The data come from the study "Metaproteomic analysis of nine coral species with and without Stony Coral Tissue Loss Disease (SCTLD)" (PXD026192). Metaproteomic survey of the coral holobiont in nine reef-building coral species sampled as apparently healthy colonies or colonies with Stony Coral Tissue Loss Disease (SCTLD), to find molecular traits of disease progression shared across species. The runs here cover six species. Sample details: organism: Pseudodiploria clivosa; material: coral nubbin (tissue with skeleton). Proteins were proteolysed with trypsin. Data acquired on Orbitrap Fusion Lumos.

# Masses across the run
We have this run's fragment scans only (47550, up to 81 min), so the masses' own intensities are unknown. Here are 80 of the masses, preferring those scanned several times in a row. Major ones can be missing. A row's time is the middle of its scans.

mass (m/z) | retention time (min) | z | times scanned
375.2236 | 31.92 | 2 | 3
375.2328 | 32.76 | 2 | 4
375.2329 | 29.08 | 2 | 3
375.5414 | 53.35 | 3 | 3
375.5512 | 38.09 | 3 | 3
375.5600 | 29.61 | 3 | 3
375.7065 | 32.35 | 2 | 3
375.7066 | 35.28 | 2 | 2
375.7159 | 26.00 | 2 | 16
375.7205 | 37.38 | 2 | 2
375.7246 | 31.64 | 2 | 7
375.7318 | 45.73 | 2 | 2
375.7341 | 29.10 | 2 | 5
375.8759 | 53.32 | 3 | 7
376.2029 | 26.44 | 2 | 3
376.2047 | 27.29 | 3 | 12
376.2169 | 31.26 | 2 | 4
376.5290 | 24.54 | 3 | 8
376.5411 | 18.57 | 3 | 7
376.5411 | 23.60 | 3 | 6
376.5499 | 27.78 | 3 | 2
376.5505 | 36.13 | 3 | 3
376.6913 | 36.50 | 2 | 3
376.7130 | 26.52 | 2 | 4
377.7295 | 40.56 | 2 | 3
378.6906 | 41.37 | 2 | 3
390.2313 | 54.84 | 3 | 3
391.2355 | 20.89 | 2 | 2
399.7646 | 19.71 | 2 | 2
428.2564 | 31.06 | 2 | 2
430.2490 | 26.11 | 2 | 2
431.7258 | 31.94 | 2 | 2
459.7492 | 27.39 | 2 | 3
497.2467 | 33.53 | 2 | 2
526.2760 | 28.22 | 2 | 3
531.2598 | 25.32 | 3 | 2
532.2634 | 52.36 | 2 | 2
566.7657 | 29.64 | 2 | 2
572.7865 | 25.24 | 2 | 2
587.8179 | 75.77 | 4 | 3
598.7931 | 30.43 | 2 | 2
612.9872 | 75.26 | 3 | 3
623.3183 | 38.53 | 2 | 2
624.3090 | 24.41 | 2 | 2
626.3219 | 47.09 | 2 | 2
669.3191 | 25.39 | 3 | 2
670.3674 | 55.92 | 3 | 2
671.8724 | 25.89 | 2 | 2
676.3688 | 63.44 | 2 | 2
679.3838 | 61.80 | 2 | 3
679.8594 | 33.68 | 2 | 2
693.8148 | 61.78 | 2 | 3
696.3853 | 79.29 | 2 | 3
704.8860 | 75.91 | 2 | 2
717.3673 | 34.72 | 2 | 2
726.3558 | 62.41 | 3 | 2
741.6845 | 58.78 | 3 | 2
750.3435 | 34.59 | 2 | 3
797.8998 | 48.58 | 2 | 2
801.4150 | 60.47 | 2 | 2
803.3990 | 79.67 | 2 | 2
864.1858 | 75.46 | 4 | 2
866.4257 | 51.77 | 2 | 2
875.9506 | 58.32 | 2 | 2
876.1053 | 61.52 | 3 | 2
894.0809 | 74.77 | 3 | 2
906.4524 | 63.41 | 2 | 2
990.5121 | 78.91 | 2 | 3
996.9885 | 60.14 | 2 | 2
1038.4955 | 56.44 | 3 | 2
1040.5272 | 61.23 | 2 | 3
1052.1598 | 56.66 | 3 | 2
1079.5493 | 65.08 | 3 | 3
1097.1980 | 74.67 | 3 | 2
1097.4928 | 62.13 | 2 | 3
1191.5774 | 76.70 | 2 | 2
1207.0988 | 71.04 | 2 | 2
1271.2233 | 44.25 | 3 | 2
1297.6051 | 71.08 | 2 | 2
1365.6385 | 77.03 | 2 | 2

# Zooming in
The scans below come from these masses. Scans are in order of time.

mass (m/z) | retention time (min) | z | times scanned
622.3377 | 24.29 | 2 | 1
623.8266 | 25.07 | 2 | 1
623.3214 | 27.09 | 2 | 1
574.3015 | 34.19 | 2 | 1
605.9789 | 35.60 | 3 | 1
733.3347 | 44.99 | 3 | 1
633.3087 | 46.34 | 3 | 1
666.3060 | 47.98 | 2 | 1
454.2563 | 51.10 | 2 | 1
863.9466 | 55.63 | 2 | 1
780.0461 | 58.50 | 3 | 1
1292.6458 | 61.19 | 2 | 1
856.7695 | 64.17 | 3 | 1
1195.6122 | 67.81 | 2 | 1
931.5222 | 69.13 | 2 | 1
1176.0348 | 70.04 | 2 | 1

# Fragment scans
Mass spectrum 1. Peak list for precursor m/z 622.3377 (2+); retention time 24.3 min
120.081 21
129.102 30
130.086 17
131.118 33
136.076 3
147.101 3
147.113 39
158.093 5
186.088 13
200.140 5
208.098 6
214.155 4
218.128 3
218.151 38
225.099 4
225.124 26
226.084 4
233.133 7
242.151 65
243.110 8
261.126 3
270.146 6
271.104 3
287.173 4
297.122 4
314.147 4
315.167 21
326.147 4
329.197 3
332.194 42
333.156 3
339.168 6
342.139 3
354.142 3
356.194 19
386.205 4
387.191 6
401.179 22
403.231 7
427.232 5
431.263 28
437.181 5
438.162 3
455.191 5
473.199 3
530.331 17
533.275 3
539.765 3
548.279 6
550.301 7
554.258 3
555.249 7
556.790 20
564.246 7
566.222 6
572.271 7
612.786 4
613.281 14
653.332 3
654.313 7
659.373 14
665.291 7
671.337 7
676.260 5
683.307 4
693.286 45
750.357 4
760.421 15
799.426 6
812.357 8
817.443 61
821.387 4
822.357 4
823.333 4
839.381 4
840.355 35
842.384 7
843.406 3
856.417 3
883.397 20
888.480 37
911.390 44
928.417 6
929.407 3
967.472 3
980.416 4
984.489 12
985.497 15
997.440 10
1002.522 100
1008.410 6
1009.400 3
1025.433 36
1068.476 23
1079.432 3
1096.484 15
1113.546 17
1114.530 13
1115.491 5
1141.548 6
Plausible peptides:
#1 IQNAGTEVVNAK, probability 0.99
Ion assignments:
1002.522,y10
242.151,b2
817.443,y8
332.194,y3
147.113,y1
218.151,y2
888.480,y9
129.102,y1-H2O
431.263,y4
225.124,b2-NH3
315.167,y3-NH3
556.790,y11-H2O^2+
356.194,b3
530.331,y5
130.086,y1-NH3
760.421,y7
985.497,y10-NH3
659.373,y6
186.088,internal NA
243.110,internal QN
339.168,b3-NH3
387.191,internal GTEV
799.426,y8-H2O
200.140,y2-H2O
427.232,b4
158.093,internal NA-CO
214.155,a2
314.147,internal QNA

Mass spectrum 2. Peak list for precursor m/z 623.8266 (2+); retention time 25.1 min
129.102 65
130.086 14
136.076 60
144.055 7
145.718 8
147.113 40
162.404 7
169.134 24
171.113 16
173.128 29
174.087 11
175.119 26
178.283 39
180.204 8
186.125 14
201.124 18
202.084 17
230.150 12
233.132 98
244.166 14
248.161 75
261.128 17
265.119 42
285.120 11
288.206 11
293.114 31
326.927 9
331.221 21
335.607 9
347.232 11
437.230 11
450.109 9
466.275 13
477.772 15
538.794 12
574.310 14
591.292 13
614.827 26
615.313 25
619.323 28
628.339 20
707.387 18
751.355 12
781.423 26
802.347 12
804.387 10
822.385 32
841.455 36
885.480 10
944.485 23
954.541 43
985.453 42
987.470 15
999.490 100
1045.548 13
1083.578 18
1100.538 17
Plausible peptides:
#1 YELGRPPAN[Deamidated]TK, probability 0.98
Ion assignments:
999.490,b9
248.161,y2
129.102,y1-H2O
136.076,imm(Y)
954.541,y9
265.119,a2
147.113,y1
841.455,y8
293.114,b2
619.323,b5
614.827,precursor-H2O^2+
615.313,precursor-NH3^2+
1083.578,y10
1100.538,b10
171.113,internal LG
477.772,y9^2+
130.086,y1-NH3
230.150,y2-H2O

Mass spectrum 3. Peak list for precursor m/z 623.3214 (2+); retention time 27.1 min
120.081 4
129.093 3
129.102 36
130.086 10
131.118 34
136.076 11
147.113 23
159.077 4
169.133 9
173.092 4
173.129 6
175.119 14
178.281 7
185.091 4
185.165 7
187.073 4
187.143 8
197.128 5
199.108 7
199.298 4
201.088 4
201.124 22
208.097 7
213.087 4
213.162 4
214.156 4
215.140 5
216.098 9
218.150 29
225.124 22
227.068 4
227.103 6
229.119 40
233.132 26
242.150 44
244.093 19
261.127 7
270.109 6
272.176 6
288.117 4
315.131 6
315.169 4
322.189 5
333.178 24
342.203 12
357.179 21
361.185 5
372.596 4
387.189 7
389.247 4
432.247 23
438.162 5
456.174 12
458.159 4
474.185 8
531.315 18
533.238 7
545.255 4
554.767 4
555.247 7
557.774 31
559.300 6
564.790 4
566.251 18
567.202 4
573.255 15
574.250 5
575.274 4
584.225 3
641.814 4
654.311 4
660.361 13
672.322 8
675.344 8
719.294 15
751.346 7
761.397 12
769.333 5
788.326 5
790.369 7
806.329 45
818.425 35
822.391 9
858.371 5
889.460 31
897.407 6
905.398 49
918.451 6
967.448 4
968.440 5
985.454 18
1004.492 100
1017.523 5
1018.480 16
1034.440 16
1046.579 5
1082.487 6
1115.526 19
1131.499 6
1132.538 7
Relative to scan 1, the neutral mass is about 1.97 Da heavier. Shared peaks include that scan's b2, y1 and y2. Shifted by that mass: scan 1's y10 to 1004.492.
Plausible peptides:
#1 IQN[Deamidated]AGTEVVN[Deamidated]AK, probability 0.99
Ion assignments:
1004.492,y10
242.150,b2
229.119,internal EV
129.102,y1-H2O
818.425,y8
889.460,y9
557.774,y11-H2O^2+
218.150,y2
333.178,y3
432.247,y4
147.113,y1
201.124,y2-NH3
225.124,b2-NH3
357.179,b3
244.093,internal QN[Deamidated]
1115.526,y11-NH3
531.315,y5
660.361,y6
761.397,y7
130.086,y1-NH3
216.098,internal QN[Deamidated]-CO
1132.538,y11
387.189,internal GTEV
270.109,internal GTE-H2O
315.131,internal QN[Deamidated]A
315.169,y3-H2O
214.156,a2
187.073,internal N[Deamidated]A
288.117,internal GTE
159.077,internal GT

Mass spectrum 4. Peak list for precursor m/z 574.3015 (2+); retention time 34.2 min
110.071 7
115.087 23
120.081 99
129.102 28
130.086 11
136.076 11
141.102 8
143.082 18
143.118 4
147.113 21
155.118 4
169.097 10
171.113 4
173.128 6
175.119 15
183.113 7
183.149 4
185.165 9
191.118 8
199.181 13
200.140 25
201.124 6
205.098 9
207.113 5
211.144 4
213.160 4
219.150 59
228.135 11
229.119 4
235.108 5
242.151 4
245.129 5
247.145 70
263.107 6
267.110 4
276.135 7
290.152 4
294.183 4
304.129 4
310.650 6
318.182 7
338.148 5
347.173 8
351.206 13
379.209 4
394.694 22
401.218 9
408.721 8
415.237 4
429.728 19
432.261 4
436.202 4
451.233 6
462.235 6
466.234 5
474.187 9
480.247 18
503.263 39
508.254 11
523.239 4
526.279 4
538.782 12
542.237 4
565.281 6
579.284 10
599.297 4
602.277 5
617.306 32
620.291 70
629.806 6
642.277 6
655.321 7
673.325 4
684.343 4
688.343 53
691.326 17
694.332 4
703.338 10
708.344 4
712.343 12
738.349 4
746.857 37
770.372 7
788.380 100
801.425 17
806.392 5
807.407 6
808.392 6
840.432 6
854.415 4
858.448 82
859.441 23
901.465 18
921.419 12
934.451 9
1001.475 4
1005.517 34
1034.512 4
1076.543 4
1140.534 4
Plausible peptides:
#1 AAFGLAHEGFK, probability 0.99
Ion assignments:
120.081,imm(F)
858.448,y8
688.343,y6
503.263,y9^2+
1005.517,y9
617.306,y5
129.102,y1-H2O
115.087,a2
147.113,y1
429.728,y8^2+
480.247,y4
143.082,b2
801.425,y7
351.206,y3
538.782,y10^2+
130.086,y1-NH3
401.218,y7^2+
347.173,b4
276.135,internal AFG
110.071,imm(H)
318.182,internal FGL
462.235,y4-H2O
840.432,y8-H2O
451.233,internal LAHE
338.148,internal AHE
294.183,y2
242.151,internal GLA
854.415,b9
599.297,y5-H2O
379.209,internal GLAH
290.152,b3

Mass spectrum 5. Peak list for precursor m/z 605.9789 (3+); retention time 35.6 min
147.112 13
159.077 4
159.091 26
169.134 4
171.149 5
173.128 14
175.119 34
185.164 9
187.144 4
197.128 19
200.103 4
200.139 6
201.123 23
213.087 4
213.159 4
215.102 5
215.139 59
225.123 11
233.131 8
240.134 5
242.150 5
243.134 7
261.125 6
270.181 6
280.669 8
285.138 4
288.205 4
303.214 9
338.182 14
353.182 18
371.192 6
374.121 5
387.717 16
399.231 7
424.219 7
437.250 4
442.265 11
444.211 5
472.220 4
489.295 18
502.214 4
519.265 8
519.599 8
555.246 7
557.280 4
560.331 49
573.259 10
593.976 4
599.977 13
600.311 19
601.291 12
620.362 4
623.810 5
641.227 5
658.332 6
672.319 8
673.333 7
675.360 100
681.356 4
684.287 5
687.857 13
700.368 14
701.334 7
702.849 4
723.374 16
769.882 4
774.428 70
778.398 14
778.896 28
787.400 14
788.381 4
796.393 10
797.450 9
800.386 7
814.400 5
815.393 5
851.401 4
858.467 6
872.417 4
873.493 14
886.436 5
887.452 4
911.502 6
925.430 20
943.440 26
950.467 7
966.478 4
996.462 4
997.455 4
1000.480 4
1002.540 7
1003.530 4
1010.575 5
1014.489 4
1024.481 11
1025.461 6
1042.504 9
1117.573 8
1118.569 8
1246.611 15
Plausible peptides:
#1 EIQAKEDEVVDAWKR, probability 0.99
Ion assignments:
675.360,y5
774.428,y6
215.139,a2
560.331,y4
175.119,y1
778.896,y13-NH3^2+
159.091,imm(W)
943.440,b8
925.430,b8-H2O
600.311,precursor-NH3^3+
353.182,b3-H2O
489.295,y3
387.717,y6^2+
723.374,y12^2+
1246.611,y10
787.400,y13^2+
778.398,y13-H2O^2+
338.182,y5^2+
873.493,y7
599.977,precursor-H2O^3+
687.857,y11^2+
1024.481,b9-H2O
225.123,b2-H2O
796.393,b7-H2O
303.214,y2
1042.504,b9
280.669,y4^2+
1118.569,y9 13C
1117.573,y9
1002.540,y8
243.134,b2
424.219,b4-H2O
371.192,b3
658.332,y5-NH3
200.139,internal AK
242.150,internal IQ
374.121,internal EDE
444.211,internal AKED
814.400,b7
215.102,internal VD
623.810,y10^2+
437.250,y7^2+
200.103,internal QA
472.220,b8^2+
502.214,internal KEDE
681.356,b6-H2O

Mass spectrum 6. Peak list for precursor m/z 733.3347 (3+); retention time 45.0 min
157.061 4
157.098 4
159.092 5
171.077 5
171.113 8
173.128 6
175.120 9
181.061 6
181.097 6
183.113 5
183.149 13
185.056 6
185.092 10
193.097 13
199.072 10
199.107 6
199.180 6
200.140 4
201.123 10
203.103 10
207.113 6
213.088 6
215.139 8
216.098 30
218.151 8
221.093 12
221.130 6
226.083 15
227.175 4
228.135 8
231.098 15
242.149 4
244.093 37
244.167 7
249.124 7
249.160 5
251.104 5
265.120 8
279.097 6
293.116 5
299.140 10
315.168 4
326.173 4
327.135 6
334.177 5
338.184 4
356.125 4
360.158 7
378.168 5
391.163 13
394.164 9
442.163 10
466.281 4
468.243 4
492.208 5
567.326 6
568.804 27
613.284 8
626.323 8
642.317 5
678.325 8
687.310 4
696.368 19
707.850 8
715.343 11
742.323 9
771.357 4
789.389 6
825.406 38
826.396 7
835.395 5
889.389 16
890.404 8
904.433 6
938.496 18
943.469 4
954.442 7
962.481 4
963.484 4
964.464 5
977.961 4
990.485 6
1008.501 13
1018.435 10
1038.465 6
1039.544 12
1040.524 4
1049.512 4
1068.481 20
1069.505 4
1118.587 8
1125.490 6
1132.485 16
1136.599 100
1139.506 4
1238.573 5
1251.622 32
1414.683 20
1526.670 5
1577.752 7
Plausible peptides:
#1 NEFTEYYDPTLEETYRK, probability 0.99
Ion assignments:
1136.599,y9
825.406,y6
244.093,b2
1251.622,y10
216.098,a2
568.804,y9^2+
1414.683,y11
696.368,y5
938.496,y7
231.098,internal TE
226.083,b2-H2O
391.163,b3
1039.544,y8
203.103,internal TE-CO
299.140,internal YY-CO
442.163,internal YYD
185.092,internal DP-CO
394.164,internal TEY
265.120,internal TY
707.850,y11^2+
1118.587,y9-H2O
215.139,internal TL
171.113,internal PT-CO
626.323,y10^2+
360.158,internal EFT-H2O
1577.752,y12
249.124,internal FT
327.135,internal YY
221.130,internal FT-CO
213.088,internal DP
567.326,y4
181.097,internal PT-H2O
279.097,internal YD
904.433,y14^2+
199.107,internal PT
789.389,y12^2+
293.116,internal EY
378.168,internal EFT
492.208,b4
251.104,internal YD-CO
977.961,y15^2+
466.281,y3

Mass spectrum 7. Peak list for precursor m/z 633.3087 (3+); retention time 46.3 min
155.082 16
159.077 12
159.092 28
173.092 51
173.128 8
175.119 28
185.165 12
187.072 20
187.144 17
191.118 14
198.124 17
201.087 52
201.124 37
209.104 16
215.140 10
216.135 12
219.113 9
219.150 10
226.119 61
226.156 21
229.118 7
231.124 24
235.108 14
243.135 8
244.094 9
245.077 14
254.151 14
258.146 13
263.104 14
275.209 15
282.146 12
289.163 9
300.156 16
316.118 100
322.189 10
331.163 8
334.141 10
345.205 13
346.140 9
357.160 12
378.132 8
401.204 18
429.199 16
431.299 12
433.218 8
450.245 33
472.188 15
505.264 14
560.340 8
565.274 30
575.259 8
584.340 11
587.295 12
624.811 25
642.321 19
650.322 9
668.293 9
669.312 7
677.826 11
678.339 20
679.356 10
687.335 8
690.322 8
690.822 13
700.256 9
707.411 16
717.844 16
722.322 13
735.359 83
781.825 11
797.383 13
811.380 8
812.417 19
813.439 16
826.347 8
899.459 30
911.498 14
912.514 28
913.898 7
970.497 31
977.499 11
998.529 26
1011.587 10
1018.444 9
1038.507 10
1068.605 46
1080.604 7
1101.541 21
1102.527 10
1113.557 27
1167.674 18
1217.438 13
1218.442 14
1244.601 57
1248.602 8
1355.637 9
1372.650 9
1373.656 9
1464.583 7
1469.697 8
Plausible peptides:
#1 AEDIPQMDSGFFEGVKK, probability 0.99
Ion assignments:
316.118,b3
735.359,y13^2+
1244.601,y11
201.087,b2
173.092,a2
1113.557,y10
998.529,y9
401.204,a4
707.411,y6
429.199,b4
472.188,internal PQMD
275.209,y2
911.498,y8
345.205,y6-H2O^2+
431.299,y4
357.160,internal PQM
677.826,y12-H2O^2+
334.141,internal FEG
1373.656,y12 13C
1372.650,y12
1355.637,y12-NH3
560.340,y5
1469.697,y13

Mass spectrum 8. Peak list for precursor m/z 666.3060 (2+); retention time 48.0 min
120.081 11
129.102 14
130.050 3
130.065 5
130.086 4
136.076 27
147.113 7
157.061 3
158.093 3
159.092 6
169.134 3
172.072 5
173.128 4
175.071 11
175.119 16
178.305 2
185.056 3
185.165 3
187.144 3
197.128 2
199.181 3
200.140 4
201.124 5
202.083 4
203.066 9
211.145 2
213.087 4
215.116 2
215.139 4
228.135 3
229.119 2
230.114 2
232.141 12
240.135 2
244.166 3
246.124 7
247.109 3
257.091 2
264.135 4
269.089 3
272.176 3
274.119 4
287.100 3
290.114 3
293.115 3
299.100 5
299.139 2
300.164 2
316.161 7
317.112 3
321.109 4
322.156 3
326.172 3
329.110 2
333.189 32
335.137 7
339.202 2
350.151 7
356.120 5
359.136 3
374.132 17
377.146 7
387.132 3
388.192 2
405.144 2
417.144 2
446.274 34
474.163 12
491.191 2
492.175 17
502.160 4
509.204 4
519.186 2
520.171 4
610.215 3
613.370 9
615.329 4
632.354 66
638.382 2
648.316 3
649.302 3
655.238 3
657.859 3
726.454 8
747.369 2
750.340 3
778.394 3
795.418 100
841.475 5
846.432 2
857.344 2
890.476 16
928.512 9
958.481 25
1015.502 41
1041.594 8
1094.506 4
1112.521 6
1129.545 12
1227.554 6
Plausible peptides:
#1 DSNGYYWITGR, probability 0.99
Ion assignments:
795.418,y6
632.354,y5
1015.502,y8
446.274,y4
333.189,y3
136.076,imm(Y)
958.481,y7
374.132,b4
175.119,y1
232.141,y2
1129.545,y9
175.071,a2
203.066,b2
335.137,internal NGY
316.161,y3-NH3
350.151,internal YW
159.092,imm(W)
1112.521,y9-NH3
356.120,b4-H2O
172.072,internal NG
299.100,b3-H2O
215.139,internal IT
615.329,y5-NH3
202.083,internal SN
520.171,b5-NH3
187.144,internal IT-CO
322.156,internal YW-CO
185.056,b2-H2O
158.093,y1-NH3
778.394,y6-NH3
317.112,b3
215.116,y2-NH3
197.128,internal IT-H2O
519.186,b5-H2O

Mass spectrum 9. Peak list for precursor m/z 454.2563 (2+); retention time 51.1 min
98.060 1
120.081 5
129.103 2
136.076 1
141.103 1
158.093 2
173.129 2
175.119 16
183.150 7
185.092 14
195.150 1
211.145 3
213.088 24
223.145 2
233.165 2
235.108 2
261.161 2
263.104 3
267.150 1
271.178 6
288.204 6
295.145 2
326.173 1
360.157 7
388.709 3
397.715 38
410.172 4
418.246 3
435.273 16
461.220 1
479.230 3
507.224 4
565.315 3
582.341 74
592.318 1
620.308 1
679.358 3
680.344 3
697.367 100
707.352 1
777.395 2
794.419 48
Plausible peptides:
#1 LPDFFIR, probability 0.99
Ion assignments:
697.367,y5
582.341,y4
794.419,y6
397.715,y6^2+
213.088,internal PD
435.273,y3
175.119,y1
185.092,internal PD-CO
360.157,internal PDF
183.150,a2
288.204,y2
271.178,y2-NH3
120.081,imm(F)
507.224,internal PDFF
410.172,internal DFF
679.358,y5-H2O
211.145,b2
418.246,y3-NH3
263.104,internal DF
388.709,y6-H2O^2+
565.315,y4-NH3
680.344,y5-NH3
235.108,internal DF-CO
295.145,internal FF
777.395,y6-NH3
158.093,y1-NH3
233.165,internal FI-CO
261.161,internal FI
592.318,a5
620.308,b5
267.150,internal FF-CO
326.173,b3

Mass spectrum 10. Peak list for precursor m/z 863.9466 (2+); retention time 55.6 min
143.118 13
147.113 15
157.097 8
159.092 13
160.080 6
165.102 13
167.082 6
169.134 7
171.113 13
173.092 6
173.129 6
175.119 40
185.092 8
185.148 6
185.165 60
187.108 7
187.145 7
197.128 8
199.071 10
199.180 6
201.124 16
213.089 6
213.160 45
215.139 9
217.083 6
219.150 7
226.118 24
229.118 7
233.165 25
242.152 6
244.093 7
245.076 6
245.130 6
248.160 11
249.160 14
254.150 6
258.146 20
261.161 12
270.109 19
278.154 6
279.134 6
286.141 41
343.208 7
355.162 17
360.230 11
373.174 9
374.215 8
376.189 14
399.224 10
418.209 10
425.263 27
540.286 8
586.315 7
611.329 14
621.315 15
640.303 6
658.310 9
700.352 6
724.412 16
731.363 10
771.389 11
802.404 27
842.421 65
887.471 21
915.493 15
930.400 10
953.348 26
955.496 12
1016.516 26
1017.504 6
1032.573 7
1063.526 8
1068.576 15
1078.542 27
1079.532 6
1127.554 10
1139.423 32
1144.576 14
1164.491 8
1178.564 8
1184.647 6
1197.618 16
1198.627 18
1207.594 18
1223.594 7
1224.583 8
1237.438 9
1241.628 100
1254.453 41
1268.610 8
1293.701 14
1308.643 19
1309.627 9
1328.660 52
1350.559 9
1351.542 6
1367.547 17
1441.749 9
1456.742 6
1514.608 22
Plausible peptides:
#1 GLDDKELLPYFPYR at M+1, probability 0.99
Ion assignments:
842.421,y6
286.141,b3
175.119,y1
258.146,a3
1198.627,y9 13C
1197.618,y9
1068.576,y8
1144.576,b10
143.118,a2
171.113,b2
955.496,y7
771.389,b7
1127.554,b10-NH3
418.209,y3-NH3
658.310,b6
640.303,b6-H2O

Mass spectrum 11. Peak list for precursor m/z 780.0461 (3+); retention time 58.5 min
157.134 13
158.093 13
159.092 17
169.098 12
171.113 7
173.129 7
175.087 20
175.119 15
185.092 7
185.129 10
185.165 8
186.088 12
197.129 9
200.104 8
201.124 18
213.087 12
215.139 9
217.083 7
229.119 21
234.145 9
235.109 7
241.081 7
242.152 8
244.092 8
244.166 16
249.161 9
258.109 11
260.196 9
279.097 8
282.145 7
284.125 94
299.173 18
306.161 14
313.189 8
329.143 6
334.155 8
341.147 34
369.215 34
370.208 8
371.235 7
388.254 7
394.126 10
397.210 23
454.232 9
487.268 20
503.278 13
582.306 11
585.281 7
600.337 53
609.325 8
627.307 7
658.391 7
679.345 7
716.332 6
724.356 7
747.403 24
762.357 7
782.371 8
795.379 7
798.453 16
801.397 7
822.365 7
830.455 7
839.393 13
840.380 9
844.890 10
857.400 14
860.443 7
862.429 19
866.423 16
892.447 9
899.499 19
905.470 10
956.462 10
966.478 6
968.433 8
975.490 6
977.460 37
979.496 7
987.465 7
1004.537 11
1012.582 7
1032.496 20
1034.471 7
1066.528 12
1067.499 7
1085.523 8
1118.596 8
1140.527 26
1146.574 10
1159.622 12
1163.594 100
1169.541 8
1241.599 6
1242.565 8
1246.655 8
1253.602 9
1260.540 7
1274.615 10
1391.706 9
Plausible peptides:
#1 NALAQETEVELYN[Deamidated]DFPDQIK, probability 0.99
Ion assignments:
600.337,y5
977.460,y8
341.147,internal PDQ
1140.527,y9
747.403,y6
862.429,y7
299.173,b3
857.400,b8
839.393,b8-H2O
158.093,a2
503.278,y4
186.088,b2
394.126,internal YN[Deamidated]D
956.462,b9
260.196,y2
454.232,internal PDQI
1253.602,y10
840.380,b8-NH3
370.208,b4
1085.523,b10
313.189,internal LAQ
388.254,y3
282.145,b3-NH3
1067.499,b10-H2O
627.307,b6
371.235,y3-NH3
329.143,internal AQE

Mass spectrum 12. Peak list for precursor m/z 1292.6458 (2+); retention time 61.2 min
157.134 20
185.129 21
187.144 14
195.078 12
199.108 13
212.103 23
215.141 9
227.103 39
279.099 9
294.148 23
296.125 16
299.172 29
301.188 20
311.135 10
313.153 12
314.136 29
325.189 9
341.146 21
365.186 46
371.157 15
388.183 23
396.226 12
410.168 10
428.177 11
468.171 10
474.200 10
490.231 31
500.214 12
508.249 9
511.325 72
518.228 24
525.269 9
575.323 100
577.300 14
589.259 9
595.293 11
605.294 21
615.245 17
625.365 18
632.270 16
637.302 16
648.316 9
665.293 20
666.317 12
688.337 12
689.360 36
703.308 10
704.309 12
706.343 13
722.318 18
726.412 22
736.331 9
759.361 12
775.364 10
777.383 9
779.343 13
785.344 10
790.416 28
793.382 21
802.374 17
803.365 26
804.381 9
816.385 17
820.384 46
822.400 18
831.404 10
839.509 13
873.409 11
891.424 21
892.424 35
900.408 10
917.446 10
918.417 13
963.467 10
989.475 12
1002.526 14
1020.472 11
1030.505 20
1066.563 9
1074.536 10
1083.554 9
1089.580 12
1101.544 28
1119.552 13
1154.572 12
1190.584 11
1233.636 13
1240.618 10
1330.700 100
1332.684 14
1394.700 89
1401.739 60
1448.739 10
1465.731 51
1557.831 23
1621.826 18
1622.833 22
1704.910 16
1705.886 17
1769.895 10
Plausible peptides:
#1 AINPESGFFGVAPGSSYLTNPIAM[Oxidation]K, probability 0.99
Ion assignments:
575.323,y5
1330.700,y13-CH4SO
1394.700,y13
511.325,y5-CH4SO
1401.739,y14-CH4SO
1465.731,y14
365.186,y3
689.360,y6
314.136,internal PES
299.172,b3
790.416,y7
1101.544,b11-H2O
518.228,internal PESGF
1557.831,y16-CH4SO
294.148,y2
726.412,y7-CH4SO
1622.833,y16 13C
185.129,b2
605.294,internal PGSSYL
341.146,internal NPE
665.293,internal PESGFF
157.134,a2
1030.505,y20^2+
301.188,y3-CH4SO
625.365,y6-CH4SO
1621.826,y16
816.385,b8
296.125,internal PES-H2O
371.157,internal PESG
1119.552,b11
313.153,internal TNP
396.226,b4
428.177,internal NPES
1020.472,b10
1190.584,b12
1240.618,y11
963.467,b9
508.249,b5-NH3
325.189,internal INP
525.269,b5
1066.563,y9

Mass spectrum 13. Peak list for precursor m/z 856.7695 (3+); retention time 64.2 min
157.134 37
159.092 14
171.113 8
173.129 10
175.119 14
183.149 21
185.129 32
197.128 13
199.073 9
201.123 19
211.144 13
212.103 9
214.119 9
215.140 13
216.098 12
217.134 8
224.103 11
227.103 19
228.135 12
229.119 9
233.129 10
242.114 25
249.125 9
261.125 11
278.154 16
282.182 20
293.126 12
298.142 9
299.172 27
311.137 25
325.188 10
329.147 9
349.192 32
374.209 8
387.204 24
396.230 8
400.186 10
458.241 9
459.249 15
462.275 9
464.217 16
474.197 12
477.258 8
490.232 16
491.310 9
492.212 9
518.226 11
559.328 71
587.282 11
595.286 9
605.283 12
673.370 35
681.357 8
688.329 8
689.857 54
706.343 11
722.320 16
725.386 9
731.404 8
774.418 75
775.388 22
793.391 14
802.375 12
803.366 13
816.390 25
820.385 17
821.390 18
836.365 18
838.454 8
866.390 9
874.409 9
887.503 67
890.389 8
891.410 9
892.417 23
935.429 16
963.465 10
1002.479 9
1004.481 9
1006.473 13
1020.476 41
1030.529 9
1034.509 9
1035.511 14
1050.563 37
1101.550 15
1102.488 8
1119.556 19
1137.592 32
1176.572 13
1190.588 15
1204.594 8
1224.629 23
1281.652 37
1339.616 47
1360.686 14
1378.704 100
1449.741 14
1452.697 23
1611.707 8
Relative to scan 12, this peptide measures about 15.99 Da lighter. Recurring here: scan 12's b2, b3, b4, b8, b9, b10, b11 and b12. Shifted by that mass: scan 12's y2 to 278.154, y3 to 349.192, y5 to 559.328, y6 to 673.370, y7 to 774.418.
Plausible peptides:
#1 AINPESGFFGVAPGSSYLTNPIAMK, probability 0.99
Ion assignments:
1378.704,y13
774.418,y7
559.328,y5
887.503,y8
689.857,y13^2+
1020.476,b10
157.134,a2
1281.652,y12
1050.563,y9
673.370,y6
185.129,b2
349.192,y3
1137.592,y10
299.172,b3
816.390,b8
242.114,internal PGS
1224.629,y11
183.149,internal PI-CO
282.182,internal PIA
1119.556,b11
227.103,internal PE
278.154,y2
1190.588,b12
1101.550,b11-H2O
1449.741,y14
1360.686,y13-H2O
215.140,internal LT
211.144,internal PI
197.128,internal LT-H2O
216.098,internal TN
228.135,internal IN
224.103,internal PGS-H2O
518.226,internal PESGF
261.125,y2-NH3
325.188,internal INP
963.465,b9
462.275,y4
492.212,internal PGSSY
329.147,internal PGSS
1002.479,b10-H2O
212.103,internal NP
396.230,b4
171.113,internal VA

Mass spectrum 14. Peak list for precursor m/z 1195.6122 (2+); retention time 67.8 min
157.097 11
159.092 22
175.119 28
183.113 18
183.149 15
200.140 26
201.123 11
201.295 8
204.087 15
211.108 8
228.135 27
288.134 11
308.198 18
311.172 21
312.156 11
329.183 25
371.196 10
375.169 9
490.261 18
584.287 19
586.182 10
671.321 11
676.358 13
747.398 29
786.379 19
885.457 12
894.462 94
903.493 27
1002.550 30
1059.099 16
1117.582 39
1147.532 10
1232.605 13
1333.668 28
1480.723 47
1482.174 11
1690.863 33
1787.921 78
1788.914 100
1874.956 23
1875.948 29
Plausible peptides:
#1 QVTWTPPTFTDNVGVASVLSN[Deamidated]R, probability 0.85
#2 something unlisted, probability 0.15
Ion assignments:
1002.550,y10
1875.948,y18
747.398,y7
175.119,y1
228.135,b2
903.493,y9
200.140,a2
329.183,b3
159.092,imm(W)
311.172,b3-H2O
490.261,y4
676.358,y6
312.156,b3-NH3
211.108,b2-NH3

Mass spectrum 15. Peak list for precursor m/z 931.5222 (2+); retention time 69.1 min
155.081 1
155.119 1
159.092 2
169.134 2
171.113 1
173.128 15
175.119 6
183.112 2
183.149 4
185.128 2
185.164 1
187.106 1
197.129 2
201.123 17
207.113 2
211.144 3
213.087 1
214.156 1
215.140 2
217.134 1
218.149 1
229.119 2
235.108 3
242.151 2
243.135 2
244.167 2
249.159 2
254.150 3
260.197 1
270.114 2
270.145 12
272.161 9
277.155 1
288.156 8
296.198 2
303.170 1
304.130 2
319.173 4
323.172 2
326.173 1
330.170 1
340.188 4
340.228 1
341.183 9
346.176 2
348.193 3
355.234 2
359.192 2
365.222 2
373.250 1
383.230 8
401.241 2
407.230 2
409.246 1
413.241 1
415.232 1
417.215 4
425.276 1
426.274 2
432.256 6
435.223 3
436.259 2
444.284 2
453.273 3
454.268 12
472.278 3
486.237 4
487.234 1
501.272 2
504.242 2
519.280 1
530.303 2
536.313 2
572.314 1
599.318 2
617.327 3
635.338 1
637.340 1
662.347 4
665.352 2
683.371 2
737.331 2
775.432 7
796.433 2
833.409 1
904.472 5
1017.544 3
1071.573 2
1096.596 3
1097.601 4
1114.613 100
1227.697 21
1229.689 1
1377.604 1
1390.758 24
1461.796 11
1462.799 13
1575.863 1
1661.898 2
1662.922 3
Plausible peptides:
#1 SISLAYLPLELTELGSR, probability 0.99
Ion assignments:
1114.613,y10
1390.758,y12
1227.697,y11
201.123,b2
173.128,a2
1462.799,y13 13C
270.145,b3-H2O
454.268,b5-H2O
1461.796,y13
272.161,internal SLA
383.230,b4-H2O
288.156,b3
775.432,y7
175.119,y1
432.256,y4
904.472,y8
319.173,y3
183.149,internal LP-CO
340.188,internal PLE
662.347,y6
348.193,internal LAY
435.223,internal SLAY
472.278,b5
235.108,internal AY
617.327,b6-H2O
453.273,internal LPLE
211.144,internal LP
254.150,internal SLA-H2O
1096.596,y10-H2O
207.113,internal AY-CO
215.140,internal LT
444.284,a5
197.129,internal LT-H2O
1661.898,y15
183.112,b2-H2O
185.128,internal LA
401.241,b4
243.135,internal LE
249.159,internal YL-CO
635.338,b6
171.113,internal LG
277.155,internal YL
415.232,y4-NH3

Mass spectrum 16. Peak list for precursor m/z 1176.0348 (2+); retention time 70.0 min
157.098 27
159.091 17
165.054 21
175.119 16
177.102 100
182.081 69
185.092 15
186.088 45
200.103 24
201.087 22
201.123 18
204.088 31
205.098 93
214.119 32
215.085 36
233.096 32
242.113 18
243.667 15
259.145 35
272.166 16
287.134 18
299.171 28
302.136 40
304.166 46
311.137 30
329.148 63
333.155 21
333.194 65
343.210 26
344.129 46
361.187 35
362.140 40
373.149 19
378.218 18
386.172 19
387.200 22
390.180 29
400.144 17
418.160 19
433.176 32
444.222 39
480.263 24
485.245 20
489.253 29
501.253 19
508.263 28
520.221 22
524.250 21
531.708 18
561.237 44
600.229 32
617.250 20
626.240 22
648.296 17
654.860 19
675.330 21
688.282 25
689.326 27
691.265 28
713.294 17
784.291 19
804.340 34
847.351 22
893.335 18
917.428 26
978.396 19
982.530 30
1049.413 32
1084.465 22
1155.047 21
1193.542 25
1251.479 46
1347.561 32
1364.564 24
Plausible peptides:
#1 MTEAQSSDQASDLIGQFGVGFY, probability 0.99
Ion assignments:
205.098,a2
182.081,y1
329.148,y2
1251.479,b12
304.166,internal FGV
344.129,b3-H2O
561.237,b5
302.136,internal TEA
362.140,b3
215.085,b2-H2O
361.187,internal FGVG
233.096,b2
1347.561,b13-NH3
214.119,internal GVG
1049.413,b10
433.176,b4
390.180,internal GQFG
299.171,internal IGQ
689.326,y6
1364.564,b13
333.155,internal GQF
485.245,y4
386.172,y3
978.396,b9
418.160,internal QSSD
287.134,internal AQS

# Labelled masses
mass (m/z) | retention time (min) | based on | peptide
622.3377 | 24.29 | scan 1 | IQNAGTEVVNAK
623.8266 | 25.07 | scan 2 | YELGRPPAN[Deamidated]TK
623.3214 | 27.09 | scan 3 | IQN[Deamidated]AGTEVVN[Deamidated]AK
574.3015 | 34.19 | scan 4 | AAFGLAHEGFK
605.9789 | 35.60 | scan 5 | EIQAKEDEVVDAWKR
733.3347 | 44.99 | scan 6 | NEFTEYYDPTLEETYRK
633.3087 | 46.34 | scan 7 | AEDIPQMDSGFFEGVKK
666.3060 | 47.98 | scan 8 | DSNGYYWITGR
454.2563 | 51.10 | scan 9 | LPDFFIR
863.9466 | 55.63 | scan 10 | GLDDKELLPYFPYR at M+1
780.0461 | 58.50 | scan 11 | NALAQETEVELYN[Deamidated]DFPDQIK
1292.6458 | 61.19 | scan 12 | AINPESGFFGVAPGSSYLTNPIAM[Oxidation]K
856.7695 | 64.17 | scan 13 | AINPESGFFGVAPGSSYLTNPIAMK
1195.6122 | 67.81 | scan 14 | QVTWTPPTFTDNVGVASVLSN[Deamidated]R
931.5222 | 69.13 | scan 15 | SISLAYLPLELTELGSR
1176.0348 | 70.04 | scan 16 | MTEAQSSDQASDLIGQFGVGFY